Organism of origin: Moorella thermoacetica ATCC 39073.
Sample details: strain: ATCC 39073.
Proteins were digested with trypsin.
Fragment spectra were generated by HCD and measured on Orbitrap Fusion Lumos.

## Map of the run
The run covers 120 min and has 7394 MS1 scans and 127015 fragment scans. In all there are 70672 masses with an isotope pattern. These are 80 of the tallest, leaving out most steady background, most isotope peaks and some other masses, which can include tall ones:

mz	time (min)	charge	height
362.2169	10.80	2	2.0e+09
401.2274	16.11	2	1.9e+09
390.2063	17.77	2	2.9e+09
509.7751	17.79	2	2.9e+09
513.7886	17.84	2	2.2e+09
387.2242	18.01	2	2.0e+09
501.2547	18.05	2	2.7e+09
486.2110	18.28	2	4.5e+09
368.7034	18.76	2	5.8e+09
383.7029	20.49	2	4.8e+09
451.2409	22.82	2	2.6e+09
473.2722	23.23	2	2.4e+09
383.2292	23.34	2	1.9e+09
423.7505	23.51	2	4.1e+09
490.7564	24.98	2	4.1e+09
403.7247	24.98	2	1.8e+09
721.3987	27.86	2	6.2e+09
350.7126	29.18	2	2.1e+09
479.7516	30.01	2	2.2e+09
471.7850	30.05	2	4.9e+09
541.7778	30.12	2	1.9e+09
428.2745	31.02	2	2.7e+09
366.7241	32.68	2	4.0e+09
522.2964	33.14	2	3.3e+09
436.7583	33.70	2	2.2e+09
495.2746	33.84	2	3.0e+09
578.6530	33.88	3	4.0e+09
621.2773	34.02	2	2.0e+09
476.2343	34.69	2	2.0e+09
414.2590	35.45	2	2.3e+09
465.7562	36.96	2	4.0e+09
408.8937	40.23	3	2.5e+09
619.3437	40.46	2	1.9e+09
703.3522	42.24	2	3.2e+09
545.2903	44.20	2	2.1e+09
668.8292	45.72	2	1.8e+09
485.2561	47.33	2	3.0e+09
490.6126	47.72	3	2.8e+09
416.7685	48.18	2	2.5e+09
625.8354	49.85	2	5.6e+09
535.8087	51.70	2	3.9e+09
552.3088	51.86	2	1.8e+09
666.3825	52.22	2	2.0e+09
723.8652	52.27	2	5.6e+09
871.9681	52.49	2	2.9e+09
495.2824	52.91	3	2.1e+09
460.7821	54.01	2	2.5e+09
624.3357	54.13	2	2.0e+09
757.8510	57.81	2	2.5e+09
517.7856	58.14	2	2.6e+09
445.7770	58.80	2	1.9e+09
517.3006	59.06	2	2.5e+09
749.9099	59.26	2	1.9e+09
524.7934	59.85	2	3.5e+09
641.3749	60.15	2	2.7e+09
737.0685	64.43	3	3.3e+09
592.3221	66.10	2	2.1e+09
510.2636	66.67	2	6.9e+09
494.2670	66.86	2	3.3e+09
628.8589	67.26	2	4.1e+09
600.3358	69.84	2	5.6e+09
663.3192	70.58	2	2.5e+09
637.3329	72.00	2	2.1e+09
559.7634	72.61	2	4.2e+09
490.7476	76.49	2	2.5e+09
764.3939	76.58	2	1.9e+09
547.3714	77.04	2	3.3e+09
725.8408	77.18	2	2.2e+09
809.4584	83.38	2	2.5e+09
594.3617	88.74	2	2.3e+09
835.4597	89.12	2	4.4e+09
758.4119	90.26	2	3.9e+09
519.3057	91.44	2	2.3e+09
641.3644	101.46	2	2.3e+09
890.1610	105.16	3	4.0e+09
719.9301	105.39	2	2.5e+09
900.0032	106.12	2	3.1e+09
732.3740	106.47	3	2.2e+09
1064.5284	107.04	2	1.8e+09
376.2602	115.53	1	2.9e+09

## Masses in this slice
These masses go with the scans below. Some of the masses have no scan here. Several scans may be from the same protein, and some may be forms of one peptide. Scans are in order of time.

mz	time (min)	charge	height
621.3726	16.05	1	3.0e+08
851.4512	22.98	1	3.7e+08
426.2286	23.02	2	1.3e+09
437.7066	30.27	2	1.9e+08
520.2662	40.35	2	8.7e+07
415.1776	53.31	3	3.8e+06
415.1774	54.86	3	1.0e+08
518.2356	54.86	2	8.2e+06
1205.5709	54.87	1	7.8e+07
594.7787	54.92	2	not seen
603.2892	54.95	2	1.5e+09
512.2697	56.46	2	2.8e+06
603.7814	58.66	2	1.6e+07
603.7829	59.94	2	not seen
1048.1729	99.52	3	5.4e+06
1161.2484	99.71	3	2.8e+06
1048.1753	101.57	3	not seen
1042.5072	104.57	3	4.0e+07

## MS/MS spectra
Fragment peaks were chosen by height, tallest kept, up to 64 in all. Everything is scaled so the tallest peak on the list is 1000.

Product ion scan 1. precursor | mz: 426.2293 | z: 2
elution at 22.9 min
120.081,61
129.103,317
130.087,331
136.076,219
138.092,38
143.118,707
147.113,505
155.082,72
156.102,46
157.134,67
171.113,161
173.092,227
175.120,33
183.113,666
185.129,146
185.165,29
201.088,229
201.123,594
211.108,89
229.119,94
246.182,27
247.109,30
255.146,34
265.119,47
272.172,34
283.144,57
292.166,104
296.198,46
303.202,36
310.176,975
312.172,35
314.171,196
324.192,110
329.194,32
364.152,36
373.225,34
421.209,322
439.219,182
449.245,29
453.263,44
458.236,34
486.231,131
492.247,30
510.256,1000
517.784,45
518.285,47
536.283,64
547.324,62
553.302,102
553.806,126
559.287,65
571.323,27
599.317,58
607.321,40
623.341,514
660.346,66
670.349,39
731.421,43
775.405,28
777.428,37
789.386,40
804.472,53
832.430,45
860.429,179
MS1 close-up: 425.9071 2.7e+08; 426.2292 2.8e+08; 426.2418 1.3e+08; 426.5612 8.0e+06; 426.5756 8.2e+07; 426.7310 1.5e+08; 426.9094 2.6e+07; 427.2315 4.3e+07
ID: EVIAEYK [confident]
Protein: Pyruvate, phosphate dikinase (Moth_0607, Q2RKV2)
Peak assignments: 129.103 (y1-H2O+), 130.087 (y1-NH3+), 136.076 (Imm-Y), 147.113 (y1+), 157.134 (int IA-CO), 173.092 (int AE-CO), 185.129 (int IA), 201.088 (int AE), 201.123 (a2+), 211.108 (b2-H2O+), 229.119 (b2+), 292.166 (y2-H2O+), 310.176 (y2+), 312.172 (y5++), 314.171 (int IAE), 324.192 (b3-H2O+), 364.152 (int AEY), 421.209 (y3-H2O+), 439.219 (y3+), 492.247 (y4-H2O+), 510.256 (y4+), 623.341 (y5+)
Likely also present: RAEELAATYPR, charge 3, m/z 426.23; its peaks: 175.120 (y1+), 272.172 (y2+), 486.231 (b4+), 536.283 (y4+), 599.317 (b5+), 607.321 (y5+), 670.349 (b6+)

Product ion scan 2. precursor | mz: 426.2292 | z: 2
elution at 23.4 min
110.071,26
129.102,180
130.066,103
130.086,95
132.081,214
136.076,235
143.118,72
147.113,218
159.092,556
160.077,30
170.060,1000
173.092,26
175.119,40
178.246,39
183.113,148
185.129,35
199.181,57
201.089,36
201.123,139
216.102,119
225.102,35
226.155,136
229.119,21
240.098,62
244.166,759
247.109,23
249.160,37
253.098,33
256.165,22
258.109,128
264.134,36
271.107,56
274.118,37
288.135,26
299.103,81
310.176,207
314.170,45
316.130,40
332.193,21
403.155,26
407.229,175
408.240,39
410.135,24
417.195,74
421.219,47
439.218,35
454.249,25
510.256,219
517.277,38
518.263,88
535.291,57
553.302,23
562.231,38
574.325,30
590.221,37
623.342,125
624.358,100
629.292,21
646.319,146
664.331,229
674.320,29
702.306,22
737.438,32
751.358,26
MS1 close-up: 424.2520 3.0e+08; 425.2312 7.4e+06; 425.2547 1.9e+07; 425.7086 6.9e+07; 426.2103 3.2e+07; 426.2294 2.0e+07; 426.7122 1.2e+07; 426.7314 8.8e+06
The same precursor as scan 1 and at about the same time. Recurring here: that scan's b2+, y1+, y2+, y3+, y4+ and y5+.
ID: EVIAEYK [confident]
Protein: Pyruvate, phosphate dikinase (Moth_0607, Q2RKV2)
Peak assignments: 129.102 (y1-H2O+), 130.086 (y1-NH3+), 136.076 (Imm-Y), 147.113 (y1+), 201.123 (a2+), 229.119 (b2+), 310.176 (y2+), 439.218 (y3+), 510.256 (y4+), 623.342 (y5+)

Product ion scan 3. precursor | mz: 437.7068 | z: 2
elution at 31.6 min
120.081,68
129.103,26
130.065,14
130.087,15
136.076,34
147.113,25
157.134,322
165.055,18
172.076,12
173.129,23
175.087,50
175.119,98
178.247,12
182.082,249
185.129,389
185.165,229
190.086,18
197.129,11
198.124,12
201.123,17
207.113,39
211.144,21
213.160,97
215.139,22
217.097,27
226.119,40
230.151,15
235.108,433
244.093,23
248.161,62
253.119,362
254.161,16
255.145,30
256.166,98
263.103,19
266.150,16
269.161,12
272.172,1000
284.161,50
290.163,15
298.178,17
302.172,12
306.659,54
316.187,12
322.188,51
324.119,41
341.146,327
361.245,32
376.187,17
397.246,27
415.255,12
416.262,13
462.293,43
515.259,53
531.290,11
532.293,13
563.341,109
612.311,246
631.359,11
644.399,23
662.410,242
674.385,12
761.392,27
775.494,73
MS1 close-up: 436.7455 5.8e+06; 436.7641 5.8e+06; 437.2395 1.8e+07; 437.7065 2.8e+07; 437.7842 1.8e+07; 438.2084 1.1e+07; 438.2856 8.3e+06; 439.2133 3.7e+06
ID: DFPQDPR [fairly confident]
Protein: Pyruvate, phosphate dikinase (Moth_0607, Q2RKV2)
Peak assignments: 120.081 (Imm-F), 175.119 (y1+), 235.108 (a2+), 254.161 (y2-H2O+), 255.145 (y2-NH3+), 263.103 (b2+), 272.172 (y2+), 306.659 (y5++), 341.146 (int PQD), 515.259 (y4+), 612.311 (y5+)
Likely also present: VLVTTLTK, charge 2, m/z 437.78; its peaks: 147.113 (y1+), 213.160 (b2+), 248.161 (y2+), 361.245 (y3+), 462.293 (y4+), 563.341 (y5+), 662.410 (y6+), 775.494 (y7+)

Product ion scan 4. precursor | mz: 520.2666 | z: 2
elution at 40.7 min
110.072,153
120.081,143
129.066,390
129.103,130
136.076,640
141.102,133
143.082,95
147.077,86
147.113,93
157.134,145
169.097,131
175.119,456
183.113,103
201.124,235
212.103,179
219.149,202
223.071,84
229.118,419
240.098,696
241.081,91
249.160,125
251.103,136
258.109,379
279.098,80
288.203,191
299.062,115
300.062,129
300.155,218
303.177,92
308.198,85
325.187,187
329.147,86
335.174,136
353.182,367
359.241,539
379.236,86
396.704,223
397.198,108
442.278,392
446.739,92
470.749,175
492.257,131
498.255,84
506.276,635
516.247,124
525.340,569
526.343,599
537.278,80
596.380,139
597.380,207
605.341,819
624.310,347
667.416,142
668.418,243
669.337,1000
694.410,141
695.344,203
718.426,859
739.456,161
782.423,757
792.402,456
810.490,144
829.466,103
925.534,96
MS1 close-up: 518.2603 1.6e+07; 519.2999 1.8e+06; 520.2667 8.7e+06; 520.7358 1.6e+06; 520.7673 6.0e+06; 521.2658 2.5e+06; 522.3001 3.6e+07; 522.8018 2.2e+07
ID: EQLYM[Oxidation]AIR [confident]
Protein: Pyruvate, phosphate dikinase (Moth_0607, Q2RKV2)
Peak assignments: 136.076 (Imm-Y), 175.119 (y1+), 240.098 (b2-H2O+), 241.081 (b2-NH3+), 258.109 (b2+), 288.203 (y2+), 303.177 (y5-CH4SO++), 335.174 (y5++), 353.182 (b3-H2O+), 359.241 (y3+), 442.278 (y4-CH4SO+), 506.276 (y4+), 516.247 (b4-H2O+), 605.341 (y5-CH4SO+), 669.337 (y5+), 718.426 (y6-CH4SO+), 782.423 (y6+)

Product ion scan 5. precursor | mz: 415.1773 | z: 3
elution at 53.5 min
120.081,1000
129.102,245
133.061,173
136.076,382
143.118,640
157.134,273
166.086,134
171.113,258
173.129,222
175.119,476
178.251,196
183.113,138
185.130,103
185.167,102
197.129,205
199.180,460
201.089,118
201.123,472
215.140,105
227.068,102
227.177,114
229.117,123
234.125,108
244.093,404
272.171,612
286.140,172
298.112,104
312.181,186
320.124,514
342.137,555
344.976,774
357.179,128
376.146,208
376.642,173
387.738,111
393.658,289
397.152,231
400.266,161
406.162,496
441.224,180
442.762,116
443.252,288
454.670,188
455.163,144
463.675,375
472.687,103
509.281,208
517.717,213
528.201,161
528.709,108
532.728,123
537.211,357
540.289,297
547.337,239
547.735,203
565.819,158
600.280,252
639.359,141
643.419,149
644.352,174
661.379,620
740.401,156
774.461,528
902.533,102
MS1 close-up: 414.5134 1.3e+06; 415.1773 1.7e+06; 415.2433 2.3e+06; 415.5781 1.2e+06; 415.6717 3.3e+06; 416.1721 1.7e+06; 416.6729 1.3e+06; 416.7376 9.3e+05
ID: AVFDSWNNPR plus a calcium ion in place of two protons (+37.947 Da), site not determined [doubtful]
Protein: Pyruvate, phosphate dikinase (Moth_0607, Q2RKV2), if the peptide is right
Peak assignments: 120.081 (Imm-F), 143.118 (a2+), 171.113 (b2+), 175.119 (y1+), 272.171 (y2+), 454.670 (y7-H2O++), 455.163 (y7-NH3++), 463.675 (y7++), 528.201 (y8-H2O++), 537.211 (y8++)

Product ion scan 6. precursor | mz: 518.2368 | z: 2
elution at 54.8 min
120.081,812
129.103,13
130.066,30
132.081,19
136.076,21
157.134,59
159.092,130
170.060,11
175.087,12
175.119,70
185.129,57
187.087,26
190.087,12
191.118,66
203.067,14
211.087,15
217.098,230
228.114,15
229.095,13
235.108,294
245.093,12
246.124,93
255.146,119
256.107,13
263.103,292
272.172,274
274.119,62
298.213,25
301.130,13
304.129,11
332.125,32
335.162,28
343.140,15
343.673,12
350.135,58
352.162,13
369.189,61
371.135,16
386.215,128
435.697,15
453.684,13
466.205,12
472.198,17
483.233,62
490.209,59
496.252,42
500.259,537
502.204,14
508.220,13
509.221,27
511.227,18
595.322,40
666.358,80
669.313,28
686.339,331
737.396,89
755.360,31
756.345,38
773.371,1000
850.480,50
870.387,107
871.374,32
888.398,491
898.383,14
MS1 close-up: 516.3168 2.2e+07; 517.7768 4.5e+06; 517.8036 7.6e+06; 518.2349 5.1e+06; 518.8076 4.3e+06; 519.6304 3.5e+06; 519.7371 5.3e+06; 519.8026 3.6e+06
ID: FDSWNNPR [confident]
Protein: Pyruvate, phosphate dikinase (Moth_0607, Q2RKV2)
Peak assignments: 120.081 (Imm-F), 159.092 (Imm-W), 175.119 (y1+), 203.067 (int DS), 229.095 (int NN), 235.108 (a2+), 245.093 (b2-H2O+), 246.124 (int SW-CO), 255.146 (y2-NH3+), 256.107 (int SW-H2O), 263.103 (b2+), 272.172 (y2+), 274.119 (int SW), 301.130 (int WN), 332.125 (b3-H2O+), 335.162 (y5-NH3++), 343.673 (y5++), 350.135 (b3+), 369.189 (y3-NH3+), 386.215 (y3+), 435.697 (y7-H2O++), 483.233 (y4-NH3+), 500.259 (y4+), 502.204 (int SWNN), 669.313 (y5-NH3+), 686.339 (y5+), 755.360 (y6-H2O+), 756.345 (y6-NH3+), 773.371 (y6+), 870.387 (y7-H2O+), 871.374 (y7-NH3+), 888.398 (y7+)

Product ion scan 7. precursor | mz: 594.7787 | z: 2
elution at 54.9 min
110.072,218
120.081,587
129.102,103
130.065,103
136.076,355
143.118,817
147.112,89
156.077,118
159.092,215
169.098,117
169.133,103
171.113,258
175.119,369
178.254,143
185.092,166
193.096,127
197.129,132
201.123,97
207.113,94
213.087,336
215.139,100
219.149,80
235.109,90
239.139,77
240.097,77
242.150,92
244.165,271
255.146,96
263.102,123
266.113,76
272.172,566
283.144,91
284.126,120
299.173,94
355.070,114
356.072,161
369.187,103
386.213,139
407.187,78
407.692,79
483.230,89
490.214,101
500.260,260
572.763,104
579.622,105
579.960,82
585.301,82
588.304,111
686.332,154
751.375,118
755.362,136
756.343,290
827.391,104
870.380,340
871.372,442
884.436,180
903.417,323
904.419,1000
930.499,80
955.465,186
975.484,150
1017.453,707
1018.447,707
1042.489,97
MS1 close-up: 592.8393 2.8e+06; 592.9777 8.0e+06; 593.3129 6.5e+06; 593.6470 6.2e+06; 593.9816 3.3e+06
ID: no peptide assigned

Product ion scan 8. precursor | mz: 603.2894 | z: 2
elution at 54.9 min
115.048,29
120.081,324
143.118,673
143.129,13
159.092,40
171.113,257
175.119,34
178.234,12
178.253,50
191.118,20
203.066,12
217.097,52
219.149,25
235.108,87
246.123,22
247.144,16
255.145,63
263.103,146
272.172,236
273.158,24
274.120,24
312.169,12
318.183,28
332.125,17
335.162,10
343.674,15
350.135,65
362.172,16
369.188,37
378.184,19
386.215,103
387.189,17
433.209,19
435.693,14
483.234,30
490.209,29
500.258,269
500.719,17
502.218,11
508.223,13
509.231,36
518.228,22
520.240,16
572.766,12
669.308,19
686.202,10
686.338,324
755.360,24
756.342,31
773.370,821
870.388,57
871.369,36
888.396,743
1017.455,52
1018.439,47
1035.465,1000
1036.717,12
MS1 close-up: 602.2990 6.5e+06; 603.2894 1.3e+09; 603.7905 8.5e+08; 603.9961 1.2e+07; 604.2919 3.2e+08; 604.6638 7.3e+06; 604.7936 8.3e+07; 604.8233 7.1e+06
Against scan 6, the neutral mass is about 170.11 Da heavier. Recurring here: that scan's y1+, y2+, y3+, y4+, y5+, y5++, y6+ and y7+. Moved by the same mass: that scan's b2+ to 433.209 (b4+ here), b3+ to 520.240 (b5+ here).
ID: AVFDSWNNPR [confident]
Protein: Pyruvate, phosphate dikinase (Moth_0607, Q2RKV2)
Peak assignments: 120.081 (Imm-F), 143.118 (a2+), 159.092 (Imm-W), 171.113 (b2+), 175.119 (y1+), 203.066 (int DS), 219.149 (int VF-CO), 235.108 (int FD-CO), 246.123 (int SW-CO), 247.144 (int VF), 255.145 (y2-NH3+), 263.103 (int FD), 272.172 (y2+), 274.120 (int SW), 318.183 (b3+), 332.125 (int FDS-H2O), 335.162 (y5-NH3++), 343.674 (y5++), 350.135 (int FDS), 362.172 (int VFD), 369.188 (y3-NH3+), 378.184 (y6-H2O++), 386.215 (y3+), 387.189 (y6++), 433.209 (b4+), 435.693 (y7-H2O++), 483.234 (y4-NH3+), 500.258 (y4+), 509.231 (y8-H2O++), 520.240 (b5+), 669.308 (y5-NH3+), 686.338 (y5+), 755.360 (y6-H2O+), 756.342 (y6-NH3+), 773.370 (y6+), 870.388 (y7-H2O+), 871.369 (y7-NH3+), 888.396 (y7+), 1017.455 (y8-H2O+), 1018.439 (y8-NH3+), 1035.465 (y8+)

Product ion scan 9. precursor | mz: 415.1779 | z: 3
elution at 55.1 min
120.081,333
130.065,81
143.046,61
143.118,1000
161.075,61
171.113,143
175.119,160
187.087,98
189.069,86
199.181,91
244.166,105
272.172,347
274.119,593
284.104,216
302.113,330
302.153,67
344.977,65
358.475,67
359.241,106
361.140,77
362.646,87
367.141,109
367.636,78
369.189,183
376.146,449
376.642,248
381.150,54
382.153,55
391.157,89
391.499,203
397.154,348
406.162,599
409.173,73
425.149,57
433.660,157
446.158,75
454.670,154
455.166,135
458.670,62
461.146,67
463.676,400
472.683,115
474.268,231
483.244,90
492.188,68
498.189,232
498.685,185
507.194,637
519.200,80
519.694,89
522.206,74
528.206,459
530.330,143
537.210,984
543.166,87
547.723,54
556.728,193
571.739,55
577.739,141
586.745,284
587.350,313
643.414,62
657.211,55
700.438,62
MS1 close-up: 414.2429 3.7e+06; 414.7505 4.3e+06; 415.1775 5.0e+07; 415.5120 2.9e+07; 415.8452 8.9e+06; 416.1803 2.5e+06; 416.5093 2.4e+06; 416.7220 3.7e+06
ID: no peptide assigned

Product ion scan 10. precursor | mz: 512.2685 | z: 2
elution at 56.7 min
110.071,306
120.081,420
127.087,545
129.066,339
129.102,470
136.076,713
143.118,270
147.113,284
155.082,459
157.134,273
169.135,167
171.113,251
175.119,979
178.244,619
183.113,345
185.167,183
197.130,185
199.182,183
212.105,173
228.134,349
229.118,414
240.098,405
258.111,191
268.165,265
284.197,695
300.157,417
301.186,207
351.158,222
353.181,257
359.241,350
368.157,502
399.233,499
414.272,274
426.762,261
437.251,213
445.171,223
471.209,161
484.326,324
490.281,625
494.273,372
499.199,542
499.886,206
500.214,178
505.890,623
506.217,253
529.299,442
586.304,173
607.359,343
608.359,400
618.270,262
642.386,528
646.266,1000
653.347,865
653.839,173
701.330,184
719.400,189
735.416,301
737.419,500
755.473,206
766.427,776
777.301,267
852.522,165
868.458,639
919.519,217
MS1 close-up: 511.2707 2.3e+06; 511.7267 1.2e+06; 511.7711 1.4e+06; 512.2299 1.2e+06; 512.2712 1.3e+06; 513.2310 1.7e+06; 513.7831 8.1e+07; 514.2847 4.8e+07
Relative to scan 4, this peptide measures about 16.00 Da lighter. Shared peaks include that scan's b2+, y1+ and y3+. Shifted by that mass: scan 4's y4+ to 490.281, y5+ to 653.347, y6+ to 766.427.
ID: EQLYMAIR [confident]
Protein: Pyruvate, phosphate dikinase (Moth_0607, Q2RKV2)
Peak assignments: 136.076 (Imm-Y), 175.119 (y1+), 240.098 (b2-H2O+), 258.111 (b2+), 353.181 (b3-H2O+), 359.241 (y3+), 490.281 (y4+), 653.347 (y5+), 766.427 (y6+)

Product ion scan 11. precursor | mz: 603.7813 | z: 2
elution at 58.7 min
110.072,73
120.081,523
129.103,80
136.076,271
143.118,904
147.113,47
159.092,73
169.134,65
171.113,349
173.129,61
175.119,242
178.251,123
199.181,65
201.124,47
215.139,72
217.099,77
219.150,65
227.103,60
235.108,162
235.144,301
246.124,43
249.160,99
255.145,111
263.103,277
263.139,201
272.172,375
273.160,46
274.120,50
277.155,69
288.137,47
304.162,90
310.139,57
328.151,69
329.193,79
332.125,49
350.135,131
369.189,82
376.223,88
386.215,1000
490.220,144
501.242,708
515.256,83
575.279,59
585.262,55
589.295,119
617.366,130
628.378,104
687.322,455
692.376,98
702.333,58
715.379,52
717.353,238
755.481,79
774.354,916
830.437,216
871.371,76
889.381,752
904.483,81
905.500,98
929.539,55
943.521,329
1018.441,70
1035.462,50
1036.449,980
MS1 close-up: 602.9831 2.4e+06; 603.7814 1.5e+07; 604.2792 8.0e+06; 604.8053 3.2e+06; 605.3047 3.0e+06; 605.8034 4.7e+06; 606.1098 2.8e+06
Against scan 8, this peptide measures about 0.98 Da heavier. The peaks in common include scan 8's b2+, y1+, y2+ and y3+. Moved by the same mass: scan 8's y4+ to 501.242, y5+ to 687.322, y6+ to 774.354, y7+ to 889.381, y8+ to 1036.449.
ID: AVFDSWN[Deamidated]NPR [fairly confident]
Protein: Pyruvate, phosphate dikinase (Moth_0607, Q2RKV2)
Peak assignments: 120.081 (Imm-F), 143.118 (a2+), 159.092 (Imm-W), 171.113 (b2+), 175.119 (y1+), 235.108 (int FD-CO), 246.124 (int SW-CO), 255.145 (y2-NH3+), 263.103 (int FD), 272.172 (y2+), 274.120 (int SW), 332.125 (int FDS-H2O), 350.135 (int FDS), 369.189 (y3-NH3+), 386.215 (y3+), 501.242 (y4+), 687.322 (y5+), 774.354 (y6+), 871.371 (y7-H2O+), 889.381 (y7+), 1018.441 (y8-H2O+), 1036.449 (y8+)

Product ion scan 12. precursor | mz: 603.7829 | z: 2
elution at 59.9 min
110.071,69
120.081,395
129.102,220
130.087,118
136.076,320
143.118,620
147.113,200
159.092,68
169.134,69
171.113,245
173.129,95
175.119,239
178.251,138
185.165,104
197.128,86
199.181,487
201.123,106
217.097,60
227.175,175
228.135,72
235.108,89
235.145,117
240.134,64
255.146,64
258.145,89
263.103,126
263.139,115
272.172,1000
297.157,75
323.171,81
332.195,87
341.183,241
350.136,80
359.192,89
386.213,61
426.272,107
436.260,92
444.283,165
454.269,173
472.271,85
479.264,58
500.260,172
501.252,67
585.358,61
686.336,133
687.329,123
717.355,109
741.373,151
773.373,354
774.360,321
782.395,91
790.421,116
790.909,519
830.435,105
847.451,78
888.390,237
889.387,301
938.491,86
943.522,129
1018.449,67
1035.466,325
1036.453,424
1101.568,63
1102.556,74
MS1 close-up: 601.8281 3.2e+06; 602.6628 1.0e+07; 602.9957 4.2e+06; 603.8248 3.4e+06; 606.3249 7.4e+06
ID: AVFDSWN[Deamidated]NPR [doubtful] or AVFDSWNN[Deamidated]PR [doubtful]
Protein: Pyruvate, phosphate dikinase (Moth_0607, Q2RKV2), if the peptide is right
Peak assignments, taking the likeliest candidate: 120.081 (Imm-F), 143.118 (a2+), 159.092 (Imm-W), 171.113 (b2+), 175.119 (y1+), 255.146 (y2-NH3+), 272.172 (y2+), 350.136 (int FDS), 386.213 (y3+), 501.252 (y4+), 687.329 (y5+), 774.360 (y6+), 889.387 (y7+), 1018.449 (y8-H2O+), 1036.453 (y8+)

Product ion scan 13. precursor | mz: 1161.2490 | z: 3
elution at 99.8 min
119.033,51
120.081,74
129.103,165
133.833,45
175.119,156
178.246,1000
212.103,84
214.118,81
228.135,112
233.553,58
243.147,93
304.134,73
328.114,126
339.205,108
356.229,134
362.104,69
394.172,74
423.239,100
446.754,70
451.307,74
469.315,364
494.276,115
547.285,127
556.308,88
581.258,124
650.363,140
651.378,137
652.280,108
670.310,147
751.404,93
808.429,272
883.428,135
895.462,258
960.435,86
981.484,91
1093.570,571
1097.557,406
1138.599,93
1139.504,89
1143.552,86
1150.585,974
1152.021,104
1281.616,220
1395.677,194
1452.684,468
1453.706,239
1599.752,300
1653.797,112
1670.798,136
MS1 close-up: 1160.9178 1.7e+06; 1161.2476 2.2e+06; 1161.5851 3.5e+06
ID: INKIPDDLGTAVNVQTMAFGNMGPTSGTGVAFTR selected as M+1 [leaning] or INKIPDELGTAVNVQSMAFGNMGPTSGTGVAFTR selected as M+1 [doubtful]
Protein: Pyruvate, phosphate dikinase (Moth_0607, Q2RKV2), if the peptide is right
Peak assignments, taking the likeliest candidate: 120.081 (Imm-F), 175.119 (y1+), 214.118 (int VN), 228.135 (b2+), 243.147 (int NK), 304.134 (int TMA), 328.114 (int PDD), 339.205 (b3-NH3+), 356.229 (b3+), 423.239 (y3+), 451.307 (b4-H2O+), 469.315 (b4+), 494.276 (y4+), 547.285 (y11++), 650.363 (y6+), 751.404 (y7+), 808.429 (y8+), 895.462 (y9+), 1093.570 (y11+), 1138.599 (b11+), 1150.585 (y12+), 1281.616 (y13+), 1395.677 (y14+), 1452.684 (y15+), 1599.752 (y16+), 1653.797 (b33++), 1670.798 (y17+)

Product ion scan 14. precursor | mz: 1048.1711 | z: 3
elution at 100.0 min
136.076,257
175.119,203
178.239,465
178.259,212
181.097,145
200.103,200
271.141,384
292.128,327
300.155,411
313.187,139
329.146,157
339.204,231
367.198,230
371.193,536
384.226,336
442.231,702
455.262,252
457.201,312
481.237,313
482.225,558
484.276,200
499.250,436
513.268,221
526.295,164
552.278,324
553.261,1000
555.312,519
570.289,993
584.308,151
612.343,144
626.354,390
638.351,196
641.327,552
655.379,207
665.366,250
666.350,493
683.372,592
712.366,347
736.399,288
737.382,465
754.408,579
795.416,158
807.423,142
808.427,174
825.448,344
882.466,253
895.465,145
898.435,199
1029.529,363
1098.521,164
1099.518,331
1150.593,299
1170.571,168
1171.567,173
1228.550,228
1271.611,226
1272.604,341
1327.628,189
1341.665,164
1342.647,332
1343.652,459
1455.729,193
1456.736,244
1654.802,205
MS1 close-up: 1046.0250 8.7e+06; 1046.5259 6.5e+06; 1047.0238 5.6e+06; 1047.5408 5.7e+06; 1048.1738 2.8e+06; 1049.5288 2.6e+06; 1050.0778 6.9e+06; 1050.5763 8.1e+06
ID: IPDDLGTAVNVQTMAFGNM[Oxidation]GPTSGTGVAFTR selected as M+1 [tentative] or IPDDLGTAVNVQTM[Oxidation]AFGNMGPTSGTGVAFTR selected as M+1 [doubtful]
Protein: Pyruvate, phosphate dikinase (Moth_0607, Q2RKV2), if the peptide is right
Peak assignments, taking the likeliest candidate: 175.119 (y1+), 367.198 (y7-H2O++), 808.427 (y8+), 882.466 (b9+), 895.465 (y9+), 1150.593 (y12+), 1171.567 (y23-NH3++), 1342.647 (y27-NH3++), 1455.729 (b14+), 1456.736 (b14+ isotope)

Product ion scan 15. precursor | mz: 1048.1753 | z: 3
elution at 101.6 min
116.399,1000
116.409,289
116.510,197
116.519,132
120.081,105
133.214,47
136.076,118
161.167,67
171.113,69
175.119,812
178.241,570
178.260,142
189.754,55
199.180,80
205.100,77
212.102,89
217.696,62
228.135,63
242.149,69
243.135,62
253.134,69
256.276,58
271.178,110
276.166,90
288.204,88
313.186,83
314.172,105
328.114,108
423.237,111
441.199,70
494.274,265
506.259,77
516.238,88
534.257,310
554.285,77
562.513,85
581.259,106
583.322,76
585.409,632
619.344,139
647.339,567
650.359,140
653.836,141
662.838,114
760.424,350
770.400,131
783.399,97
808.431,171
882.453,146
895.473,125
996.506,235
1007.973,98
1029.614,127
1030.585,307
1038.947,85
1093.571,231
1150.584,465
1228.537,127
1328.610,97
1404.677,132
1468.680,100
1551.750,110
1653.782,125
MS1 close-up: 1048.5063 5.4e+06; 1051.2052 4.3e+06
ID: IPDDLGTAVNVQTMAFGNM[Oxidation]GPTSGTGVAFTR selected as M+1 [fairly confident] or IPDDLGTAVNVQTM[Oxidation]AFGNMGPTSGTGVAFTR selected as M+1 [doubtful]
Protein: Pyruvate, phosphate dikinase (Moth_0607, Q2RKV2)
Peak assignments, taking the likeliest candidate: 120.081 (Imm-F), 175.119 (y1+), 228.135 (int GVA), 276.166 (y2+), 313.186 (int VNV), 328.114 (int PDD), 423.237 (y3+), 441.199 (b4+), 494.274 (y4+), 554.285 (b5+), 650.359 (y6+), 783.399 (b8+), 808.431 (y8+), 882.453 (b9+), 895.473 (y9+), 996.506 (b10+), 1093.571 (y11+), 1150.584 (y12+), 1468.680 (y15+), 1551.750 (y16-CH4SO+)

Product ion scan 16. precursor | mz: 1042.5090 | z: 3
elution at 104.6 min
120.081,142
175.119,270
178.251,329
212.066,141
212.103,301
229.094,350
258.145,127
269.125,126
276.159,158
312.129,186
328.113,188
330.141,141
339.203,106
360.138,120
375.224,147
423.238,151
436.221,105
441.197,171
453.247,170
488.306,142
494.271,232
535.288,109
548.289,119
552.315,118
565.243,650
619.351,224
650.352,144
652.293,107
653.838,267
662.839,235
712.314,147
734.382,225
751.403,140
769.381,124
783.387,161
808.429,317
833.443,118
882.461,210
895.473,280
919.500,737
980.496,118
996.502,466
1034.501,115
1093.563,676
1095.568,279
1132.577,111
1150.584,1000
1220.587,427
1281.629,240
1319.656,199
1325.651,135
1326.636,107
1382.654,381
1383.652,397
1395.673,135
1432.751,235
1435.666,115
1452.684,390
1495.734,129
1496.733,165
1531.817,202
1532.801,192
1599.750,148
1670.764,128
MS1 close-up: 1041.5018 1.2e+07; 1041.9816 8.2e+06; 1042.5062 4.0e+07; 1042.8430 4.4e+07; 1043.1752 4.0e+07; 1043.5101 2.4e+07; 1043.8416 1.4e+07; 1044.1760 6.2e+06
ID: IPDDLGTAVNVQTMAFGNMGPTSGTGVAFTR [confident]
Protein: Pyruvate, phosphate dikinase (Moth_0607, Q2RKV2)
Peak assignments: 120.081 (Imm-F), 175.119 (y1+), 258.145 (int TGV), 328.113 (int PDD), 423.238 (y3+), 441.197 (b4+), 494.271 (y4+), 650.352 (y6+), 734.382 (y7-NH3+), 751.403 (y7+), 783.387 (b8+), 808.429 (y8+), 882.461 (b9+), 895.473 (y9+), 996.502 (b10+), 1093.563 (y11+), 1095.568 (b11+), 1132.577 (y12-H2O+), 1150.584 (y12+), 1281.629 (y13+), 1395.673 (y14+), 1435.666 (y15-NH3+), 1452.684 (y15+), 1599.750 (y16+), 1670.764 (y17+)
Likely also present: NNTEELGSEEFVDMLVEK, charge 2, m/z 1041.98; its peaks: 229.094 (b2+), 330.141 (b3+), 375.224 (y3+), 488.306 (y4+), 619.351 (y5+), 833.443 (y7+), 1382.654 (y12+), 1495.734 (y13+)

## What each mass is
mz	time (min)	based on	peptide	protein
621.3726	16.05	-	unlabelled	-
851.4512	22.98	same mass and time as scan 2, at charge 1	EVIAEYK	Pyruvate, phosphate dikinase (Q2RKV2)
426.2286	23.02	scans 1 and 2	EVIAEYK	Pyruvate, phosphate dikinase (Q2RKV2)
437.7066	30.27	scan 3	DFPQDPR	Pyruvate, phosphate dikinase (Q2RKV2)
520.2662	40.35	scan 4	EQLYM[Oxidation]AIR	Pyruvate, phosphate dikinase (Q2RKV2)
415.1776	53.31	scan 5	AVFDSWNNPR with a calcium ion in place of two protons (+37.947 Da) (unlocalised) (only a guess)	Pyruvate, phosphate dikinase (Q2RKV2), if the peptide is right
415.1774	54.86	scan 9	unlabelled	-
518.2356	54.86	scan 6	FDSWNNPR	Pyruvate, phosphate dikinase (Q2RKV2)
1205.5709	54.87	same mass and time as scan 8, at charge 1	AVFDSWNNPR	Pyruvate, phosphate dikinase (Q2RKV2)
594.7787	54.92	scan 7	unlabelled	-
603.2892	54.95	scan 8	AVFDSWNNPR	Pyruvate, phosphate dikinase (Q2RKV2)
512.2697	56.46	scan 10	EQLYMAIR	Pyruvate, phosphate dikinase (Q2RKV2)
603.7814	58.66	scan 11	AVFDSWN[Deamidated]NPR	Pyruvate, phosphate dikinase (Q2RKV2)
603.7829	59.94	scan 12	AVFDSWN[Deamidated]NPR (only a guess)	Pyruvate, phosphate dikinase (Q2RKV2), if the peptide is right
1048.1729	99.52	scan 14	IPDDLGTAVNVQTMAFGNM[Oxidation]GPTSGTGVAFTR selected as M+1 (only a guess)	Pyruvate, phosphate dikinase (Q2RKV2), if the peptide is right
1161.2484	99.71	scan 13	INKIPDDLGTAVNVQTMAFGNMGPTSGTGVAFTR selected as M+1 (uncertain)	Pyruvate, phosphate dikinase (Q2RKV2), if the peptide is right
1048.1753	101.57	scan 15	IPDDLGTAVNVQTMAFGNM[Oxidation]GPTSGTGVAFTR selected as M+1 (site uncertain)	Pyruvate, phosphate dikinase (Q2RKV2)
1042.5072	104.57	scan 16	IPDDLGTAVNVQTMAFGNMGPTSGTGVAFTR	Pyruvate, phosphate dikinase (Q2RKV2)

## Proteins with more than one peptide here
- Scans 1, 2, 3, 4, 6, 8, 10, 11, 15 and 16: 6 peptides of Pyruvate, phosphate dikinase (Moth_0607, Q2RKV2). These scans cover residues 180-186, 196-220 and 230-260 of its 884 residues. Scans 5, 12, 13 and 14 may belong here too.